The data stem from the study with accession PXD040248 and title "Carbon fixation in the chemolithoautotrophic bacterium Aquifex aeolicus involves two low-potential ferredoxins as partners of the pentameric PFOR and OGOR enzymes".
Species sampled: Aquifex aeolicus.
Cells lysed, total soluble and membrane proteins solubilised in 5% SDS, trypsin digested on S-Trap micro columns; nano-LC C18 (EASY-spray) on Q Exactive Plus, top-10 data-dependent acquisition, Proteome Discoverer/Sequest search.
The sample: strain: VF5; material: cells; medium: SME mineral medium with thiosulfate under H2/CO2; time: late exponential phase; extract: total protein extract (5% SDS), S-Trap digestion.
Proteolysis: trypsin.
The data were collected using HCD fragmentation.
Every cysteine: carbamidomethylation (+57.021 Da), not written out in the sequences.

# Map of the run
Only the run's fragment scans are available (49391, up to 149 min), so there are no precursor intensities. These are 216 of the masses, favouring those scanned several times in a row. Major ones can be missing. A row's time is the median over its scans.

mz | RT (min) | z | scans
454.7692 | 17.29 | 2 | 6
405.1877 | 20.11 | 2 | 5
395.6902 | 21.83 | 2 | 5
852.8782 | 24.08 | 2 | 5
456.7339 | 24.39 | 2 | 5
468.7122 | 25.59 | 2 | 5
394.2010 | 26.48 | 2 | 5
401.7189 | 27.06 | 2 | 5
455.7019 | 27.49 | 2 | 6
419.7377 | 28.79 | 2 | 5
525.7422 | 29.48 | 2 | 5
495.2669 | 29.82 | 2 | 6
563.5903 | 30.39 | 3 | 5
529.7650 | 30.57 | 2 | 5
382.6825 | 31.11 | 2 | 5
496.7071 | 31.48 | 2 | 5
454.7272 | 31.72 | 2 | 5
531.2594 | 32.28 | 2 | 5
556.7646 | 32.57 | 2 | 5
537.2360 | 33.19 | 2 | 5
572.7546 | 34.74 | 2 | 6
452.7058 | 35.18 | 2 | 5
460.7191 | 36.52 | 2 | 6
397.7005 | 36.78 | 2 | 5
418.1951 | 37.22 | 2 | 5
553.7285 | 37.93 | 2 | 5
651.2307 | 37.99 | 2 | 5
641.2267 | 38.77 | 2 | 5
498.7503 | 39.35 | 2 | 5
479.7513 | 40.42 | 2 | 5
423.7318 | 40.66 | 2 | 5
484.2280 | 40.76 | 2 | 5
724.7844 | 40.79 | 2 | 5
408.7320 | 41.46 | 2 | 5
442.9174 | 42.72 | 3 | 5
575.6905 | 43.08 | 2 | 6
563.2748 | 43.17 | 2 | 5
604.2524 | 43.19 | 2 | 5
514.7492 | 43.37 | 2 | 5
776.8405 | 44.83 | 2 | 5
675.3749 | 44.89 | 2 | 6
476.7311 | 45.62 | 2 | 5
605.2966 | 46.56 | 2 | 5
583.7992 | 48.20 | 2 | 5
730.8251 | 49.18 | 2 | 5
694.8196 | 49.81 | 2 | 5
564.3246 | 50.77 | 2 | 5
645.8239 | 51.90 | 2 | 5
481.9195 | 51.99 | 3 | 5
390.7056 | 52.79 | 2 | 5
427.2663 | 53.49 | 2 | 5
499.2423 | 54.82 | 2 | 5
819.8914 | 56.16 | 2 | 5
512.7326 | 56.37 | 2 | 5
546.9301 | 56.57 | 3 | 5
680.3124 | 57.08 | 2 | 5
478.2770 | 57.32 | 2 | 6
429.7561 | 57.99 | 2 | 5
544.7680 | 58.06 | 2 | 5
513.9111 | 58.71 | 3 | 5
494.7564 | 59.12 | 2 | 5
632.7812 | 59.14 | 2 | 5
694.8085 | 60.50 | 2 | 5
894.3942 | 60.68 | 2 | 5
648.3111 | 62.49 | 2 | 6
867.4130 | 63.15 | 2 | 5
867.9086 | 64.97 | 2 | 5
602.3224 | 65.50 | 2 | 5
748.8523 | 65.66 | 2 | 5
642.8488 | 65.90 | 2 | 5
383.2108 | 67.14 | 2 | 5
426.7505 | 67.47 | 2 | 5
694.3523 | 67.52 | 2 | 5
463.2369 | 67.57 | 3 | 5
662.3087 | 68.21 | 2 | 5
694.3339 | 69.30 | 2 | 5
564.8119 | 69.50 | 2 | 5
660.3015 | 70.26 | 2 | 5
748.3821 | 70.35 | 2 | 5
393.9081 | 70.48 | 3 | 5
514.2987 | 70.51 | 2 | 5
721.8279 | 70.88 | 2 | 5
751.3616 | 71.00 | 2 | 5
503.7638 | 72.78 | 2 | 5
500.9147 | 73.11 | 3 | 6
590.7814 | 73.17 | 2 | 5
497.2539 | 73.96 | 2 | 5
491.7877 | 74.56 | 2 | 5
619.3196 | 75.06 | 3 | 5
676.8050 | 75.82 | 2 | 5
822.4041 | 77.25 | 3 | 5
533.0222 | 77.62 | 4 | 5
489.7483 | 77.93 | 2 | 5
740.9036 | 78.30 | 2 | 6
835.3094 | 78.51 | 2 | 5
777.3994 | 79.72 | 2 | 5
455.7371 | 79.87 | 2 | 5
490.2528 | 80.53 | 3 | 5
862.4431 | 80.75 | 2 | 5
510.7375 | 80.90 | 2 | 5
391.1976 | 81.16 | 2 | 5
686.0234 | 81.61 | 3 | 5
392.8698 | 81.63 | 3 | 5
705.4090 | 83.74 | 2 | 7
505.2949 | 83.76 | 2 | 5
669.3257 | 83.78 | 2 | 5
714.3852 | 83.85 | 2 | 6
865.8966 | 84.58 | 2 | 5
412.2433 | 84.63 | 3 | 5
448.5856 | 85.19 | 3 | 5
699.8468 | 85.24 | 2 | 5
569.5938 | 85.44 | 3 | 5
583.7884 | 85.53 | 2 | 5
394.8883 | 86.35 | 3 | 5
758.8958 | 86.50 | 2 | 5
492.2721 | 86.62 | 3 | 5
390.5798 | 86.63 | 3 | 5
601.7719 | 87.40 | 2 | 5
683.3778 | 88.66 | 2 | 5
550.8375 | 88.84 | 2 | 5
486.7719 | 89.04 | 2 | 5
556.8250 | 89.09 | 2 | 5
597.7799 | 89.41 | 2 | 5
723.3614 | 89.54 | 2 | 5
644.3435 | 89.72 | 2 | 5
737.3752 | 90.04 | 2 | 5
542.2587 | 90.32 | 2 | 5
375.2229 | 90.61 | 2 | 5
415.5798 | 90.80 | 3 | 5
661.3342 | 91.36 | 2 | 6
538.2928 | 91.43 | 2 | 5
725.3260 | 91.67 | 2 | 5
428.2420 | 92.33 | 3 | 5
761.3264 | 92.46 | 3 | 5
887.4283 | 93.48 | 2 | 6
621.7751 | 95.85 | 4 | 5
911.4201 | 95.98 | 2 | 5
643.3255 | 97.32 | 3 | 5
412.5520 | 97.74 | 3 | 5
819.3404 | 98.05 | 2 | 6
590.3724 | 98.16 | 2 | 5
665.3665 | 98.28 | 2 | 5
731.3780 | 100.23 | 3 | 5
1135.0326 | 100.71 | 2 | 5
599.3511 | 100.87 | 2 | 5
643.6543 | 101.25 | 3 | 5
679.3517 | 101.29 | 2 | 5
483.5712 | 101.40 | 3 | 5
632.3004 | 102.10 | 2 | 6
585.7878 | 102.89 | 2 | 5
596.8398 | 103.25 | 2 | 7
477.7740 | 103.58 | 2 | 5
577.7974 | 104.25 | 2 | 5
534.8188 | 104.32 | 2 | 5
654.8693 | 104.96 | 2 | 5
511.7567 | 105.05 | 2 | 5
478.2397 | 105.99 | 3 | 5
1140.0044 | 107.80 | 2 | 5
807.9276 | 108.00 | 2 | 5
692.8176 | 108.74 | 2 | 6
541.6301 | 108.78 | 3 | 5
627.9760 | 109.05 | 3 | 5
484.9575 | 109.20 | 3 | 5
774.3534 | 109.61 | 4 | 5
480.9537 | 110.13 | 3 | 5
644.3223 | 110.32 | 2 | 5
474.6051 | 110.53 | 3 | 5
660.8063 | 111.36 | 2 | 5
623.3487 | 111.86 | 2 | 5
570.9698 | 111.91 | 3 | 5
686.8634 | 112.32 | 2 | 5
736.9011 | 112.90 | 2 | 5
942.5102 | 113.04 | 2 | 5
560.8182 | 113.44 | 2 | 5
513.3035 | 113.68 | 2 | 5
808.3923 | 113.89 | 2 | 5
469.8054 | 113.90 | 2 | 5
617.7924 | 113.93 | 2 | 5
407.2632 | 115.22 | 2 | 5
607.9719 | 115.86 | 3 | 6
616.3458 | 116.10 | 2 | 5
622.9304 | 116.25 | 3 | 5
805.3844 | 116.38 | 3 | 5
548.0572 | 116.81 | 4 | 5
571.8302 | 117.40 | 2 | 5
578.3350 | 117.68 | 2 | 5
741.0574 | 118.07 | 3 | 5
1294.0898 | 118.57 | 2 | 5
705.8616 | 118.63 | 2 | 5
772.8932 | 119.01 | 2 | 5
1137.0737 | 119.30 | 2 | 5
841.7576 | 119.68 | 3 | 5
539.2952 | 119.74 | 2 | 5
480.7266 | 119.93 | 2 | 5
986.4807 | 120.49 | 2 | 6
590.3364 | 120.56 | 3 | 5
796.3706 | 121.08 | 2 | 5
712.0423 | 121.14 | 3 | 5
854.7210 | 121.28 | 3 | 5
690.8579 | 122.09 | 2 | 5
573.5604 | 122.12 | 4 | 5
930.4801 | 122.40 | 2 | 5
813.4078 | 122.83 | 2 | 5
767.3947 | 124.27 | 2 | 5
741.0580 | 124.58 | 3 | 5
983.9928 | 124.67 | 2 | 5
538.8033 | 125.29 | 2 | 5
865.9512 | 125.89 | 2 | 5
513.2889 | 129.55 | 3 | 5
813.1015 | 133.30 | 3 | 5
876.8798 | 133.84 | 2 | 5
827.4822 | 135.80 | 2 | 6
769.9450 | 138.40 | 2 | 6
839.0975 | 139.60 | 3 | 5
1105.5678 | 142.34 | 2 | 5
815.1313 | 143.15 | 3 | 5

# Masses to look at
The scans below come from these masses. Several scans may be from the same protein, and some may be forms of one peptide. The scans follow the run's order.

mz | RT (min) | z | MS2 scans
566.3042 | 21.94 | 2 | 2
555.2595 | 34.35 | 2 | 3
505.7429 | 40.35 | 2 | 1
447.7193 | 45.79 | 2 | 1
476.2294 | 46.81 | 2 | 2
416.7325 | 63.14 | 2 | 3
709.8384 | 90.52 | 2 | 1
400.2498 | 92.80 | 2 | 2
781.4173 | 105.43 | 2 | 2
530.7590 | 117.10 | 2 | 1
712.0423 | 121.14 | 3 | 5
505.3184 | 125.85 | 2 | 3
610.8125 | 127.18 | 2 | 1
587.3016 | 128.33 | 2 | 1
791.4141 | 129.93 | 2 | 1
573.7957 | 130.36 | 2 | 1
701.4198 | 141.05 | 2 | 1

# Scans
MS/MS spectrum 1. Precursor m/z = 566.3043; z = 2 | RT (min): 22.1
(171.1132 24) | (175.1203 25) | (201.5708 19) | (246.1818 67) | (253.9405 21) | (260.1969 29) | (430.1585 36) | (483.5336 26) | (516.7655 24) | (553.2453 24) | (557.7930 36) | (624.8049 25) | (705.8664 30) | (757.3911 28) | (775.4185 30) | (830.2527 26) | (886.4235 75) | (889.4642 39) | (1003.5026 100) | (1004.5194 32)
Matches:
1) KNNASLEEVK, very strong, 99%
Protein: Glycine--tRNA ligase beta subunit (glyS, O67898)
Fragment annotation: y9 1003.5026; b8 886.4235; y2 246.1818; y8 889.4642; parent-NH3++ 557.7930; y7 775.4185; b7 757.3911

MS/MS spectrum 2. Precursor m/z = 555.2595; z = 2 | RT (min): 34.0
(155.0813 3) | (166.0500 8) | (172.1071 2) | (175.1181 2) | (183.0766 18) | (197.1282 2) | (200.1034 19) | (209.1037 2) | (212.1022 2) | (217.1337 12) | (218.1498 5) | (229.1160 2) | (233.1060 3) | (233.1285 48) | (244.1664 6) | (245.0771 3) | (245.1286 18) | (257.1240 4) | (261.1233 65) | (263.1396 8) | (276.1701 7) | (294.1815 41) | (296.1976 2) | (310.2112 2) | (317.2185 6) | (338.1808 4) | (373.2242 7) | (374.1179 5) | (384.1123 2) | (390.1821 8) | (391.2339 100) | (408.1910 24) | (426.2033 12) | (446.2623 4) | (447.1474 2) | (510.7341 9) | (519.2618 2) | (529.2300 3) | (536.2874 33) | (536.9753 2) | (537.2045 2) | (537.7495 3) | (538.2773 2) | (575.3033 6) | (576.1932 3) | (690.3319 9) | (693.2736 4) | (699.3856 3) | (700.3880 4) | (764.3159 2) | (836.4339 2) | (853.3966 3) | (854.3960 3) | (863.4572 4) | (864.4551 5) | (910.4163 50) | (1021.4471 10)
Matches:
1) AQGYDEEVAK, very strong, 99%
Protein: Glycine--tRNA ligase beta subunit (glyS, O67898)
Fragment annotation: y8 910.4163; b2 200.1034; b2-NH3 183.0766; y9-NH3 1021.4471; y6 690.3319; y9-H2O++ 510.7341; y3 317.2185; y5 575.3033; y2 218.1498; int DEE 374.1179; b3 257.1240; y4 446.2623; y7 853.3966; a2 172.1071

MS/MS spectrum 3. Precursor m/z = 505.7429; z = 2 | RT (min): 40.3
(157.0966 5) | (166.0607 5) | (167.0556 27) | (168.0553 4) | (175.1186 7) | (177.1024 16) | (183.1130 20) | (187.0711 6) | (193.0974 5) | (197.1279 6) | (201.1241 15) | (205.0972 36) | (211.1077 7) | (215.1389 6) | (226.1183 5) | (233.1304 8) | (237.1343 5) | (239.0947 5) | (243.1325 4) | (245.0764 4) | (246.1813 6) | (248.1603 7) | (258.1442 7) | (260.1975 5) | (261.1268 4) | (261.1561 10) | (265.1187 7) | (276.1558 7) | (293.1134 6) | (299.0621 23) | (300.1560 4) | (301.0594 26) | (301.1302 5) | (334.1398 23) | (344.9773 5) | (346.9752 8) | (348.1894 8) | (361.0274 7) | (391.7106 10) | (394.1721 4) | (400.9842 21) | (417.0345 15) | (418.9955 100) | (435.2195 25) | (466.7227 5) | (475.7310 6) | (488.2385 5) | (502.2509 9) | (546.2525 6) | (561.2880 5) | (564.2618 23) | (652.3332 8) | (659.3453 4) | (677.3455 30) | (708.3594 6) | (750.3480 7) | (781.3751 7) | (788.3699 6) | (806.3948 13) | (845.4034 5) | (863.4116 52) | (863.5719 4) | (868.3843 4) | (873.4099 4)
Matches:
1) FGELESSNK, very strong, 99%
Protein: Glycine--tRNA ligase beta subunit (glyS, O67898)
Fragment annotation: y8 863.4116; b2 205.0972; y6 677.3455; y4 435.2195; y5 564.2618; b3 334.1398; a2 177.1024; y7 806.3948; y2 261.1561; y3 348.1894; y5-H2O 546.2525; y8-H2O 845.4034; int GEL 300.1560

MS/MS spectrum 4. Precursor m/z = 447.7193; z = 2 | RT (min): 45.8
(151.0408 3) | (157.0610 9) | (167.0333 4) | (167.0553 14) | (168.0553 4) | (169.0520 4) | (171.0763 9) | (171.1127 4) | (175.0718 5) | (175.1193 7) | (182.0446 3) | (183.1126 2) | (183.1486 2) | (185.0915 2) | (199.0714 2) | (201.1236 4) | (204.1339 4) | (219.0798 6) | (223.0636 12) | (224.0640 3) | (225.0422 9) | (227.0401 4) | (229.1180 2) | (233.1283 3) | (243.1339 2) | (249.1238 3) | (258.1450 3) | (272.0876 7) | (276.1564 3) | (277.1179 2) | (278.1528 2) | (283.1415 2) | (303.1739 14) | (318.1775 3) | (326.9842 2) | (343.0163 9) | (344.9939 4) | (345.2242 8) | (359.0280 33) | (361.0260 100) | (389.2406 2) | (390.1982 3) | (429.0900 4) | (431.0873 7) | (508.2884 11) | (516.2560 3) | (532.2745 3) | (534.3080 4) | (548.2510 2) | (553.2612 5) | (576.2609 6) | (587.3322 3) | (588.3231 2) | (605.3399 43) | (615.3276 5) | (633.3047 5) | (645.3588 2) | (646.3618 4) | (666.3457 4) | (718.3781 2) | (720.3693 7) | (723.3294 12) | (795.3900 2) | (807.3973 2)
Matches:
1) SSDPYGLR, very strong, 99%
Protein: Glycine--tRNA ligase beta subunit (glyS, O67898)
Fragment annotation: y5 605.3399; y5++ 303.1739; y4 508.2884; b2-H2O 157.0610; y3 345.2242; y6 720.3693; y1 175.1193; b3-H2O 272.0876; b2 175.0718; y7 807.3973

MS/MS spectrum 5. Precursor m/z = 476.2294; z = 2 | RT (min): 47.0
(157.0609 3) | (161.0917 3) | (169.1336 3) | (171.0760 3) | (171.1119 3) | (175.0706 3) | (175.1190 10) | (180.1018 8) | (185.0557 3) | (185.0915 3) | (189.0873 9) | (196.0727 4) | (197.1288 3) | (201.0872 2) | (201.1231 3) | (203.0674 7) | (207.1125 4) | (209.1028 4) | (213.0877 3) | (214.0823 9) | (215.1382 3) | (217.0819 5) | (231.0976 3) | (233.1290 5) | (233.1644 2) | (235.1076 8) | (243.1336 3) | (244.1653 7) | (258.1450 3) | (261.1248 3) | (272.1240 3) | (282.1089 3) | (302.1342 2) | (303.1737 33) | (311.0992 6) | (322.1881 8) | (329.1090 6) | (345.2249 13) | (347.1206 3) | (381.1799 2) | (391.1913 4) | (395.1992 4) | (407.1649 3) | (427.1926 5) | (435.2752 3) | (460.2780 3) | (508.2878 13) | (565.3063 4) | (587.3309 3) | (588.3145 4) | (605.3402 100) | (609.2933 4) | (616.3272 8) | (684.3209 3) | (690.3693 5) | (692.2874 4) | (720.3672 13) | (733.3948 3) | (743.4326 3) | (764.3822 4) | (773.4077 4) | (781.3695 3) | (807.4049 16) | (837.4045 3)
Relative to scan 4, this peptide measures about 57.02 Da heavier. Shared peaks include scan 4's y1, y3, y4, y5, y5++, y6 and y7.
Matches:
1) GSSDPYGLR, very strong, 99%
Protein: Glycine--tRNA ligase beta subunit (glyS, O67898)
Fragment annotation: y5 605.3402; y5++ 303.1737; y7 807.4049; y4 508.2878; y6 720.3672; y3 345.2249; y1 175.1190; b3-H2O 214.0823; int SD 203.0674; b4-H2O 329.1090; int PY-CO 233.1290; y5-NH3 588.3145; y7-H2O++ 395.1992; int PY 261.1248; int SS 175.0706; int SS-H2O 157.0609; int GL 171.1119; int DP-CO 185.0915; int DP 213.0877; b4 347.1206; int SD-H2O 185.0557

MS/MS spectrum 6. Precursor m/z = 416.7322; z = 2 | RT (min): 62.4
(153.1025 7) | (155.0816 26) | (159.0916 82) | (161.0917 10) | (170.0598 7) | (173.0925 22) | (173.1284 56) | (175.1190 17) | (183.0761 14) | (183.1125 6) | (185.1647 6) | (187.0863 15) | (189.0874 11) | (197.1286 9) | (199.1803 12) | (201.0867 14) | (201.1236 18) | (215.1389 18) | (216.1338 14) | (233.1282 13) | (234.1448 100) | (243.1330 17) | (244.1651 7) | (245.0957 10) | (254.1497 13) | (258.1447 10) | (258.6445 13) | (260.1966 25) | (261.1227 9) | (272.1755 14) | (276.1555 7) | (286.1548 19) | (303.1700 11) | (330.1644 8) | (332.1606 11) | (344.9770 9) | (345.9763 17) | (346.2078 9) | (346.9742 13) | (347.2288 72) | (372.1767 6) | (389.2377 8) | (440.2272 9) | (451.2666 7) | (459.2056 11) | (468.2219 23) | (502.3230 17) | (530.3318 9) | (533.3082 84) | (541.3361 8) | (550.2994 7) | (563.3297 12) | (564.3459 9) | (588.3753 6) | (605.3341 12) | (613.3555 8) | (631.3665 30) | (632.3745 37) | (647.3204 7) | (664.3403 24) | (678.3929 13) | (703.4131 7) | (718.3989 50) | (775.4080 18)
Matches:
1) EAVWLSK, strong, 95%
Protein: Glycine--tRNA ligase beta subunit (glyS, O67898)
Fragment annotation: y2 234.1448; y4 533.3082; imm(W) 159.0916; y3 347.2288; int LS-CO 173.1284; y5 632.3745; b4-H2O 468.2219; a2 173.0925; int VW 286.1548; int LS 201.1236; b2 201.0867; y2-H2O 216.1338; b2-H2O 183.0761; y4-NH3++ 258.6445; y6 703.4131; int LS-H2O 183.1125

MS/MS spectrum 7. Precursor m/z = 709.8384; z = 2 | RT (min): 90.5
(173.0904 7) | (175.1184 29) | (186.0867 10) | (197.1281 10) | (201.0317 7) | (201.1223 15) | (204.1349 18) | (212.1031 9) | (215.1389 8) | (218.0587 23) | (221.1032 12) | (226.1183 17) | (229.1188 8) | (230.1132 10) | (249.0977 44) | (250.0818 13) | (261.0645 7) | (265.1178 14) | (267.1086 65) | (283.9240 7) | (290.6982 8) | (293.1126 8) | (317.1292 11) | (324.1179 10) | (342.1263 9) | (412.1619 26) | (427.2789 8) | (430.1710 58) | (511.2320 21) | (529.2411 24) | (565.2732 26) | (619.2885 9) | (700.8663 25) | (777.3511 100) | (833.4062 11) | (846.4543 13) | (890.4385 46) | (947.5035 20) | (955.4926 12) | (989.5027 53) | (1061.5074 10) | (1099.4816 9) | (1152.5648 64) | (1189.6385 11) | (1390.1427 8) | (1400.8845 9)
Matches:
1) EHYVIPDFNER, very strong, 99%
Protein: Glycine--tRNA ligase beta subunit (glyS, O67898)
Fragment annotation: y6 777.3511; b2 267.1086; y9 1152.5648; b3 430.1710; y8 989.5027; y7 890.4385; b2-H2O 249.0977; y1 175.1184; y4 565.2732; b3-H2O 412.1619; b4 529.2411; b4-H2O 511.2320

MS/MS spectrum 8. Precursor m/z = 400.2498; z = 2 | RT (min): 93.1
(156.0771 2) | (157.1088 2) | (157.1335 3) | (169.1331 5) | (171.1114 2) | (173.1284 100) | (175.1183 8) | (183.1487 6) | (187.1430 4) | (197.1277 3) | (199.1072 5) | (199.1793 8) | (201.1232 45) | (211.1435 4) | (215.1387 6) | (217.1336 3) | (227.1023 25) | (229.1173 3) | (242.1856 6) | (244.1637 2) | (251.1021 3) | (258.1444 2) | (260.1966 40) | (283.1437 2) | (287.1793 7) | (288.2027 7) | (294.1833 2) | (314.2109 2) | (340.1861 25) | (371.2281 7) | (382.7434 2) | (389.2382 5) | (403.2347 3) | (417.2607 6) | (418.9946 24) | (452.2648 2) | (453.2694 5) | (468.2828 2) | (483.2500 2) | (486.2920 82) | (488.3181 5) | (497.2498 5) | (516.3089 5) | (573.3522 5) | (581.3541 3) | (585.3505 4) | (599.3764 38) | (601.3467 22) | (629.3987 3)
Matches:
1) SLIPELK, strong, 95%
Protein: Glycine--tRNA ligase beta subunit (glyS, O67898)
Fragment annotation: a2 173.1284; y4 486.2920; b2 201.1232; y2 260.1966; y5 599.3764; int IPE 340.1861; int PE 227.1023; y3-H2O 371.2281; int IP-CO 183.1487; y2-H2O 242.1856; y3 389.2382; int PE-CO 199.1072; int LIPE 453.2694; int IP 211.1435; y4-H2O 468.2828; b3 314.2109

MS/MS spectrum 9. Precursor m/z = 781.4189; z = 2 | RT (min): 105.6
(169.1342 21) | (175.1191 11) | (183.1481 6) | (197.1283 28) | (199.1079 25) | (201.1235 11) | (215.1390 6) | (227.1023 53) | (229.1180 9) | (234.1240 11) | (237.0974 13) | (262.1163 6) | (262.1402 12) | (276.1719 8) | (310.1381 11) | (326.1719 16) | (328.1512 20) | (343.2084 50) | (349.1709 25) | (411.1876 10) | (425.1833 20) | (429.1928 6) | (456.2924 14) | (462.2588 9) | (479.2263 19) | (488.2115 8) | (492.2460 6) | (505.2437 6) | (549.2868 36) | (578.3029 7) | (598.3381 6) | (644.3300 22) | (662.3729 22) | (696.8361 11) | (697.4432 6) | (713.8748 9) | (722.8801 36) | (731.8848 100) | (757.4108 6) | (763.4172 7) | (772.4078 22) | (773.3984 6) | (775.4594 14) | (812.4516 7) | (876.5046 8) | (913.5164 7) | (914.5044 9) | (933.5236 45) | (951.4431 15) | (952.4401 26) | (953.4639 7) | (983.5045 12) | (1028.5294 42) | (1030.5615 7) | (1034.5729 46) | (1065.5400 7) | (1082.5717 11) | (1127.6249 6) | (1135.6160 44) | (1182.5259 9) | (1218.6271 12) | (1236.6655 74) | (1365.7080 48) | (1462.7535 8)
Matches:
1) VPETTTGTILSLSDK, very strong, 99%
Protein: Glycine--tRNA ligase beta subunit (glyS, O67898)
Fragment annotation: y14++ 731.8848; y12 1236.6655; int PE 227.1023; y13 1365.7080; y10 1034.5729; y9 933.5236; y11 1135.6160; y5 549.2868; y14-H2O++ 722.8801; b2 197.1283; int PE-CO 199.1079; y3 349.1709; parent-H2O++ 772.4078; y6 662.3729; a2 169.1342; int PET 328.1512; b3 326.1719; y7 775.4594; y2 262.1402; int LS 201.1235; b11-H2O 1082.5717; int PET-H2O 310.1381; y4 462.2588; y8 876.5046; y14 1462.7535; int TI 215.1390

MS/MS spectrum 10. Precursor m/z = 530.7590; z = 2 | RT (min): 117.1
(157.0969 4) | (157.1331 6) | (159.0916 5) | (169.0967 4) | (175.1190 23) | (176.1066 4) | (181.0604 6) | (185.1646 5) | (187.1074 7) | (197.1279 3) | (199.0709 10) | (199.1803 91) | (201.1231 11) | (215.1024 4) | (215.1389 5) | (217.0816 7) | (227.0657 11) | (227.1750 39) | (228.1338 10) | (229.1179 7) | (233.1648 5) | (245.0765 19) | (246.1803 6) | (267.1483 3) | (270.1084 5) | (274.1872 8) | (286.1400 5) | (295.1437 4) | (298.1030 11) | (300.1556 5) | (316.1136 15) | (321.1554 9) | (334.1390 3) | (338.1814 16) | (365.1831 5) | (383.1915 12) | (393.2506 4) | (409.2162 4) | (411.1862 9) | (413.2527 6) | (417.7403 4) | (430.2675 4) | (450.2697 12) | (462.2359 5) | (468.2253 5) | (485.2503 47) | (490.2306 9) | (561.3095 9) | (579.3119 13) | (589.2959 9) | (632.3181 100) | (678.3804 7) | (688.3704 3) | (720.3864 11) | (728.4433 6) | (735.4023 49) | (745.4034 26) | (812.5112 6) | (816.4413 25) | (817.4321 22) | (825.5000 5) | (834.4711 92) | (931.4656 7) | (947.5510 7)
Matches:
1) EDALFFYR, very strong, 99%
Protein: Glycine--tRNA ligase beta subunit (glyS, O67898)
Fragment annotation: y4 632.3181; y3 485.2503; y5 745.4034; y6 816.4413; y1 175.1190; b2 245.0765; y2 338.1814; b3 316.1136; b2-H2O 227.0657; b3-H2O 298.1030; y2-NH3 321.1554; b4-H2O 411.1862; a2 217.0816; y7 931.4656; int DAL 300.1556; y3-NH3 468.2253

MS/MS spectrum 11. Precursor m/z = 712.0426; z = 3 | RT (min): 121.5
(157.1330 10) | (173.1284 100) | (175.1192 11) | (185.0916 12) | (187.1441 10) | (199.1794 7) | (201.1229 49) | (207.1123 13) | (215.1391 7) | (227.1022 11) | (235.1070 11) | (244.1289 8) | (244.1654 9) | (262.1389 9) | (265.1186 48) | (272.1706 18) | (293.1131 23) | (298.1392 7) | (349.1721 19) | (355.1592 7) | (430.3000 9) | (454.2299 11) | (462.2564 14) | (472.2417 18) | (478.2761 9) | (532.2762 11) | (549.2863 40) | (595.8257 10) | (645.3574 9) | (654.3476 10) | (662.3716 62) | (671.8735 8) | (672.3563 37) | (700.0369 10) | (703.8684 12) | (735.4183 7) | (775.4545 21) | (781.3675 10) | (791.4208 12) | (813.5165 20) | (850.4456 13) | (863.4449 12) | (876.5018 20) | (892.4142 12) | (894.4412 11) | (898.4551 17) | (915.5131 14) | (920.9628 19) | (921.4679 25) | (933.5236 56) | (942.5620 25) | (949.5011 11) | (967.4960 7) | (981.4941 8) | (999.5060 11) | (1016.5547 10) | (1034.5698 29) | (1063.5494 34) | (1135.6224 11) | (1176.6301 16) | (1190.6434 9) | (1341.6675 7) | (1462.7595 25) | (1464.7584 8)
Against scan 9, this peptide measures about 572.28 Da heavier. The peaks in common include that scan's y5, y6, y7, y8, y9, y10, y11 and y14. Moved by the same mass: scan 9's b3 to 898.4551 (b8 here).
Matches:
1) SLEDKVPETTTGTILSLSDK, very strong, 99%
Protein: Glycine--tRNA ligase beta subunit (glyS, O67898)
Fragment annotation: a2 173.1284; y6 662.3716; y9 933.5236; b2 201.1229; y5 549.2863; b6 672.3563; y10 1034.5698; y14 1462.7595; y7 775.4545; y8 876.5018; y3 349.1721; int EDKV 472.2417; b8 898.4551; y9-H2O 915.5131; y4 462.2564; int PE 227.1022; y11 1135.6224; b9 999.5060; y10-H2O 1016.5547; b6-H2O 654.3476; int TI-CO 187.1441; y2 262.1389; b9-H2O 981.4941; y2-H2O 244.1289; y18++ 967.4960; int TI 215.1391

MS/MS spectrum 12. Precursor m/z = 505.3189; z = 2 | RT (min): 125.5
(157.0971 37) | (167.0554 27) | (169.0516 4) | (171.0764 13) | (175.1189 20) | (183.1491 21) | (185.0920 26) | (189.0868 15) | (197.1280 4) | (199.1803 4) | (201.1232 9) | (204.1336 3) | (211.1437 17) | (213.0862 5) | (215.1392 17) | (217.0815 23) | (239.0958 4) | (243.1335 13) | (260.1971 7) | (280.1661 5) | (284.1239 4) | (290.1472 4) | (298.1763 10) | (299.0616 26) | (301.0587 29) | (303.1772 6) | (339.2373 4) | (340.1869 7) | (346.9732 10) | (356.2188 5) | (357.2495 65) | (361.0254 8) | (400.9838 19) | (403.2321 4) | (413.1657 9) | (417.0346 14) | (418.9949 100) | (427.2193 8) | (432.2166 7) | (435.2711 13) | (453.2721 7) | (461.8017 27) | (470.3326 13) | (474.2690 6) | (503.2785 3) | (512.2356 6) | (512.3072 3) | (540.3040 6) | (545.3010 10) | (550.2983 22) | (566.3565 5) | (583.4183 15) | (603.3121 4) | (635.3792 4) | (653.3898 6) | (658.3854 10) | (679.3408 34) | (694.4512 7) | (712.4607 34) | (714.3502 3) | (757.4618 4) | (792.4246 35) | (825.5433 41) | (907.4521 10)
Matches:
1) SPLELLPLK, very strong, 99%
Protein: Glycine--tRNA ligase beta subunit (glyS, O67898)
Fragment annotation: y3 357.2495; y7 825.5433; a2 157.0971; y6 712.4607; y8++ 461.8017; b2 185.0920; y5 583.4183; y4 470.3326; b3 298.1763; b4 427.2193; int PLEL 453.2721; int PLE 340.1869; y2 260.1971; y6-H2O 694.4512; b5 540.3040; b6 653.3898; int LEL 356.2188; int PLELL 566.3565; b3-H2O 280.1661; b6-H2O 635.3792; y3-H2O 339.2373; a5 512.3072

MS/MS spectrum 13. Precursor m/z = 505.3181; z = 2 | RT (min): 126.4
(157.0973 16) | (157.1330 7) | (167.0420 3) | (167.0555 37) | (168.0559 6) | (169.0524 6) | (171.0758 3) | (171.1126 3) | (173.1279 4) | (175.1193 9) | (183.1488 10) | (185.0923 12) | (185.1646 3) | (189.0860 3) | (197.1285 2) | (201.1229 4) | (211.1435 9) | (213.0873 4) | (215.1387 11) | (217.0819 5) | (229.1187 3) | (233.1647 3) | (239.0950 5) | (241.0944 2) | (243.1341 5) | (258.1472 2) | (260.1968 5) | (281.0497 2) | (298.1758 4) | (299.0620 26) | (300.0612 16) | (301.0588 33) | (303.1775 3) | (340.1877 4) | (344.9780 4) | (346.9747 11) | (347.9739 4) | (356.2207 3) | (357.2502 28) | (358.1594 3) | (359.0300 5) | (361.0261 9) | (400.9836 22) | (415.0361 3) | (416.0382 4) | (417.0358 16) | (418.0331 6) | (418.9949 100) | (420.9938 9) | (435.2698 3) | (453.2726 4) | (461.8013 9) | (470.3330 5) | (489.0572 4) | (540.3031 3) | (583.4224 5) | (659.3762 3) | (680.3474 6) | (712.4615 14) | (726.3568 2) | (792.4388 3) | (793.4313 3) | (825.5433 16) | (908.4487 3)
Same precursor as scan 12. The peaks in common include that scan's b5, y2, y3, y4, y5, y6, y7 and y8++.
Matches:
1) SPLELLPLK, very strong, 99%
Protein: Glycine--tRNA ligase beta subunit (glyS, O67898)
Fragment annotation: y3 357.2502; a2 157.0973; y7 825.5433; y6 712.4615; b2 185.0923; y8++ 461.8013; y5 583.4224; y2 260.1968; y4 470.3330; b3 298.1758; int PLE 340.1877; int PLEL 453.2726; b5 540.3031; int LEL 356.2207

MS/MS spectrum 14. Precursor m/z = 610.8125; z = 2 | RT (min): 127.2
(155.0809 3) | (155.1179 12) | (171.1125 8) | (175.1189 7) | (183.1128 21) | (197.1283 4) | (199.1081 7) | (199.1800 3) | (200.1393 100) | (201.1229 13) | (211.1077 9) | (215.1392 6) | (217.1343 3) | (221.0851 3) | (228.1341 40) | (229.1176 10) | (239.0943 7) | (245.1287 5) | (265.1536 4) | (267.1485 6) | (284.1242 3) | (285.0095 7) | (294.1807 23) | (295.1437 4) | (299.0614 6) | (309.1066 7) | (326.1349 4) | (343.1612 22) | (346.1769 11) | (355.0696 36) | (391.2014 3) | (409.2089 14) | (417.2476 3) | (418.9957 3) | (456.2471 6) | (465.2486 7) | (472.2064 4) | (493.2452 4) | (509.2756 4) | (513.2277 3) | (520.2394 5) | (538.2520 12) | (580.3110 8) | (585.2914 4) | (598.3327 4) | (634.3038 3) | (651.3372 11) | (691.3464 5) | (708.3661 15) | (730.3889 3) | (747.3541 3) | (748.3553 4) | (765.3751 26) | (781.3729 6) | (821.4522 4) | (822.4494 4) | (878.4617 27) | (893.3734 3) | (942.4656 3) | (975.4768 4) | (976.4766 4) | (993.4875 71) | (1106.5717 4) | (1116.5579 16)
Matches:
1) NLDLNLEDFK, very strong, 99%
Protein: Glycine--tRNA ligase beta subunit (glyS, O67898)
Fragment annotation: a2 200.1393; y8 993.4875; b2 228.1341; y7 878.4617; y6 765.3751; y2 294.1807; b3 343.1612; y3 409.2089; int LD-CO 201.1229; y4 538.2520; y5 651.3372; int LD 229.1176; b2-NH3 211.1077; b4 456.2471; y4-H2O 520.2394; y9 1106.5717; int NLED 472.2064; y8-H2O isotope 976.4766; y6-NH3 748.3553; y8-H2O 975.4768; b3-NH3 326.1349; y3-H2O 391.2014; y5-NH3 634.3038

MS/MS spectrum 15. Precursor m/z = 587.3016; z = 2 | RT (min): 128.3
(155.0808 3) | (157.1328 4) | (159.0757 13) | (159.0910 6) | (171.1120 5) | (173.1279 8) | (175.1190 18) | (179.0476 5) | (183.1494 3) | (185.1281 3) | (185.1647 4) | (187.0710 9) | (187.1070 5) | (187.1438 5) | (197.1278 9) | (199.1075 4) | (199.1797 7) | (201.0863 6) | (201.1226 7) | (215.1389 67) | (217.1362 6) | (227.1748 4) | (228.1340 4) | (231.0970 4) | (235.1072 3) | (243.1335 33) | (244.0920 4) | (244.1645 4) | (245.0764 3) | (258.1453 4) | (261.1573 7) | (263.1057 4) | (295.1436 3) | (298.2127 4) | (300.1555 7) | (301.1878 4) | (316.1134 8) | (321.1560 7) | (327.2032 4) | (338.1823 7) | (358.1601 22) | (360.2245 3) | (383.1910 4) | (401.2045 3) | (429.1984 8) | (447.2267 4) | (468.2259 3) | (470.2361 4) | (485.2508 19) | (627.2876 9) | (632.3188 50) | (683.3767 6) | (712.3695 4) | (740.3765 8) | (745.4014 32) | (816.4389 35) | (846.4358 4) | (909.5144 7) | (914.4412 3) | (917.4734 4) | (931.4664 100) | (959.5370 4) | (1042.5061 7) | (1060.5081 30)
Against scan 10, this peptide measures about 113.09 Da heavier. The peaks in common include scan 10's y1, y2, y3, y4, y5, y6 and y7. Shifted by that mass: that scan's b2 to 358.1601 (b3 here), b3 to 429.1984 (b4 here).
Matches:
1) LEDALFFYR, very strong, 99%
Protein: Glycine--tRNA ligase beta subunit (glyS, O67898)
Fragment annotation: y7 931.4664; a2 215.1389; y4 632.3188; y6 816.4389; b2 243.1335; y5 745.4014; y8 1060.5081; b3 358.1601; y3 485.2508; y1 175.1190; int DA-CO 159.0757; int DA 187.0710; int EDA 316.1134; b4 429.1984; int DAL 300.1555; y2 338.1823; int LF 261.1573; y8-H2O 1042.5061; y2-NH3 321.1560; int DALF 447.2267; int AL-CO 157.1328; int ED 245.0764; y7-NH3 914.4412; int FF 295.1436; y3-NH3 468.2259; int AL 185.1281; a4 401.2045

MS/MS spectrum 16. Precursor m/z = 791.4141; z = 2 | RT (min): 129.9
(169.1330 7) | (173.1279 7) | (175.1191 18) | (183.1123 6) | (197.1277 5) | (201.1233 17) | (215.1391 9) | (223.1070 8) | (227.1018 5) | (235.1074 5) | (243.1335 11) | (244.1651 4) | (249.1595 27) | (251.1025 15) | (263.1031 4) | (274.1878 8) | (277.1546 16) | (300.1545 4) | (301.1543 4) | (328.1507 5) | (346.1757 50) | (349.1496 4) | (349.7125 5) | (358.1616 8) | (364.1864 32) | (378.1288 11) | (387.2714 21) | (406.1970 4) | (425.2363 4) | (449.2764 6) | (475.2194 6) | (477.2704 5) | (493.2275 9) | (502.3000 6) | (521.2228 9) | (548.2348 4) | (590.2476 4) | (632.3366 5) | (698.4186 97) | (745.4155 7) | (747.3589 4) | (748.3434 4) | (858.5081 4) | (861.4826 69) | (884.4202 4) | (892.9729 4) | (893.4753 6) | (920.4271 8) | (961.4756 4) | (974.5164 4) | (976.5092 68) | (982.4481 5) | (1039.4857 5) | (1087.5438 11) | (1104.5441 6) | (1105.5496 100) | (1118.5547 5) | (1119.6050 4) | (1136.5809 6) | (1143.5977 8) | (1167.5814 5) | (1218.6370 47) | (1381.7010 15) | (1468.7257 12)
Matches:
1) ISYLEDYPVDIVR, very strong, 99%
Protein: Glycine--tRNA ligase beta subunit (glyS, O67898)
Fragment annotation: y9 1105.5496; y6 698.4186; y7 861.4826; y8 976.5092; b3-H2O 346.1757; y10 1218.6370; b3 364.1864; int YL-CO 249.1595; y3 387.2714; y1 175.1191; b2 201.1233; int YL 277.1546; int SY 251.1025; y11 1381.7010; y12 1468.7257; y9-H2O 1087.5438; int LE 243.1335; int LE-CO 215.1391; int YLED 521.2228; int SYLE 493.2275; int LED 358.1616; y2 274.1878; int SY-CO 223.1070; a2 173.1279; int PV-CO 169.1330; int DYPV 475.2194; a4 449.2764; y4 502.3000; b2-H2O 183.1123; int PV 197.1277; b4 477.2704; y6++ 349.7125; int YLE 406.1970; int PVDI 425.2363

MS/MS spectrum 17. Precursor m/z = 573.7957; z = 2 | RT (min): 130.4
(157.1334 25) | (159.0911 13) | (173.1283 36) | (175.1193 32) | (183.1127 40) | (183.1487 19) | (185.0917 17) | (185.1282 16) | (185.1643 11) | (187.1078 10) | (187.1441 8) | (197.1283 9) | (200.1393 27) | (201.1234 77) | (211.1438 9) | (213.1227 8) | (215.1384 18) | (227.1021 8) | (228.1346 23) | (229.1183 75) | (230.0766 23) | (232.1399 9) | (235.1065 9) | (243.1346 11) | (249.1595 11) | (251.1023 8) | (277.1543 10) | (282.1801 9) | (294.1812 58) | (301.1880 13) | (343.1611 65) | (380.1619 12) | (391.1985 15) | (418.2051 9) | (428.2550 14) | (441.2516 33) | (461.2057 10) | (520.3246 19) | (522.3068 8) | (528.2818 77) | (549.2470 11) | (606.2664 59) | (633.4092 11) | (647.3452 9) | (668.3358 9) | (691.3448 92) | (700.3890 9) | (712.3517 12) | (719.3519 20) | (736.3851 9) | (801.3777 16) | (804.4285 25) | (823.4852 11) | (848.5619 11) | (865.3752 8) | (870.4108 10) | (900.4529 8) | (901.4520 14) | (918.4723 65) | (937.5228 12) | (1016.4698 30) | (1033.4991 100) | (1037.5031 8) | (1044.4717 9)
Matches:
1) IDNLYSFFK, very strong, 99%
Protein: Glycine--tRNA ligase beta subunit (glyS, O67898)
Fragment annotation: y8 1033.4991; y5 691.3448; y4 528.2818; a2 201.1234; b2 229.1183; y7 918.4723; b3 343.1611; y2 294.1812; y3 441.2516; y8-NH3 1016.4698; int NL-CO 200.1393; y6 804.4285; int DN 230.0766; int NL 228.1346; int NLY 391.1985; y7-NH3 901.4520; y2-NH3 277.1543; int SF 235.1065; int YS 251.1023; y7-H2O 900.4529
Likely also present: TTLEEGGLSIIGMGEGR, charge 3, m/z 573.96; its peaks: y1 175.1193; y2 232.1399; y4 418.2051; y5 549.2470; y6 606.2664; y7 719.3519

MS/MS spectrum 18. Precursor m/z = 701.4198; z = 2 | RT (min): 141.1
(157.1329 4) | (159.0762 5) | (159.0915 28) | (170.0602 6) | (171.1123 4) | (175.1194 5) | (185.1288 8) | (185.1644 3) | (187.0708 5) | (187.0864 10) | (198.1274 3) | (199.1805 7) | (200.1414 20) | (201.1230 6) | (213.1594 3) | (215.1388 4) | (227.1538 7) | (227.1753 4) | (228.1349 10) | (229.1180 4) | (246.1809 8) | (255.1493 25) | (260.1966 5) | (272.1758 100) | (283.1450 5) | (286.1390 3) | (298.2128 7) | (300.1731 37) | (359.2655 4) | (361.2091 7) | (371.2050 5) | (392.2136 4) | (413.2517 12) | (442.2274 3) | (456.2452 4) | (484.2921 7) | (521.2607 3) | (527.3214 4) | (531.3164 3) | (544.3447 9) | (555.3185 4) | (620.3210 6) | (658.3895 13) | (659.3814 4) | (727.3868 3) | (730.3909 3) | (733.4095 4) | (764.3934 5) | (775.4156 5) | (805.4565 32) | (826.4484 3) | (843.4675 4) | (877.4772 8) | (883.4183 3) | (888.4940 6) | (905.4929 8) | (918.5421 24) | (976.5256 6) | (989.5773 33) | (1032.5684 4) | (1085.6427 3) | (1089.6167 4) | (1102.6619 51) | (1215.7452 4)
Matches:
1) WILALFNGQVLK, very strong, 99%
Protein: Glycine--tRNA ligase beta subunit (glyS, O67898)
Fragment annotation: a2 272.1758; y10 1102.6619; b2 300.1731; y9 989.5773; y7 805.4565; imm(W) 159.0915; y8 918.5421; int QV-CO 200.1414; y6 658.3895; b3 413.2517; int QV 228.1349; y5 544.3447; int LA 185.1288; int ILA 298.2128; b4 484.2921; int IL-CO 199.1805; y2 260.1966; y3 359.2655; y11 1215.7452; int IL 227.1753; y5-NH3 527.3214; int LA-CO 157.1329; y10-NH3 1085.6427; int VL-CO 185.1644; int VL 213.1594

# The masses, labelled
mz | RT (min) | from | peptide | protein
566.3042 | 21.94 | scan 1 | KNNASLEEVK | glyS
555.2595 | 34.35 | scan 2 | AQGYDEEVAK | glyS
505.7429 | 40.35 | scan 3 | FGELESSNK | glyS
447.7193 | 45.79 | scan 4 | SSDPYGLR | glyS
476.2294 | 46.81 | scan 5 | GSSDPYGLR | glyS
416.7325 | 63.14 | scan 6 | EAVWLSK | glyS
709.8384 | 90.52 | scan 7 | EHYVIPDFNER | glyS
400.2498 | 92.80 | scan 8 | SLIPELK | glyS
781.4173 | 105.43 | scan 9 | VPETTTGTILSLSDK | glyS
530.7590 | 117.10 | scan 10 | EDALFFYR | glyS
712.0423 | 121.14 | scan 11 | SLEDKVPETTTGTILSLSDK | glyS
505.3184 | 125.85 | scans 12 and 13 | SPLELLPLK | glyS
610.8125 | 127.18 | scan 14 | NLDLNLEDFK | glyS
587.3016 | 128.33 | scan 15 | LEDALFFYR | glyS
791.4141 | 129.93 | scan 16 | ISYLEDYPVDIVR | glyS
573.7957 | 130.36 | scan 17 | IDNLYSFFK | glyS
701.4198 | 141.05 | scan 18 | WILALFNGQVLK | glyS

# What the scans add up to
- Scans 1, 2, 3, 4, 5, 6, 7, 8, 9, 10, 11, 12, 13, 14, 15, 16, 17 and 18: 17 peptides of Glycine--tRNA ligase beta subunit (glyS, O67898). These scans cover residues 91-100, 158-169, 172-180, 206-216, 318-326, 335-341, 379-385, 410-419, 429-457, 464-472, 486-495, 516-528 and 608-616 of its 664 residues.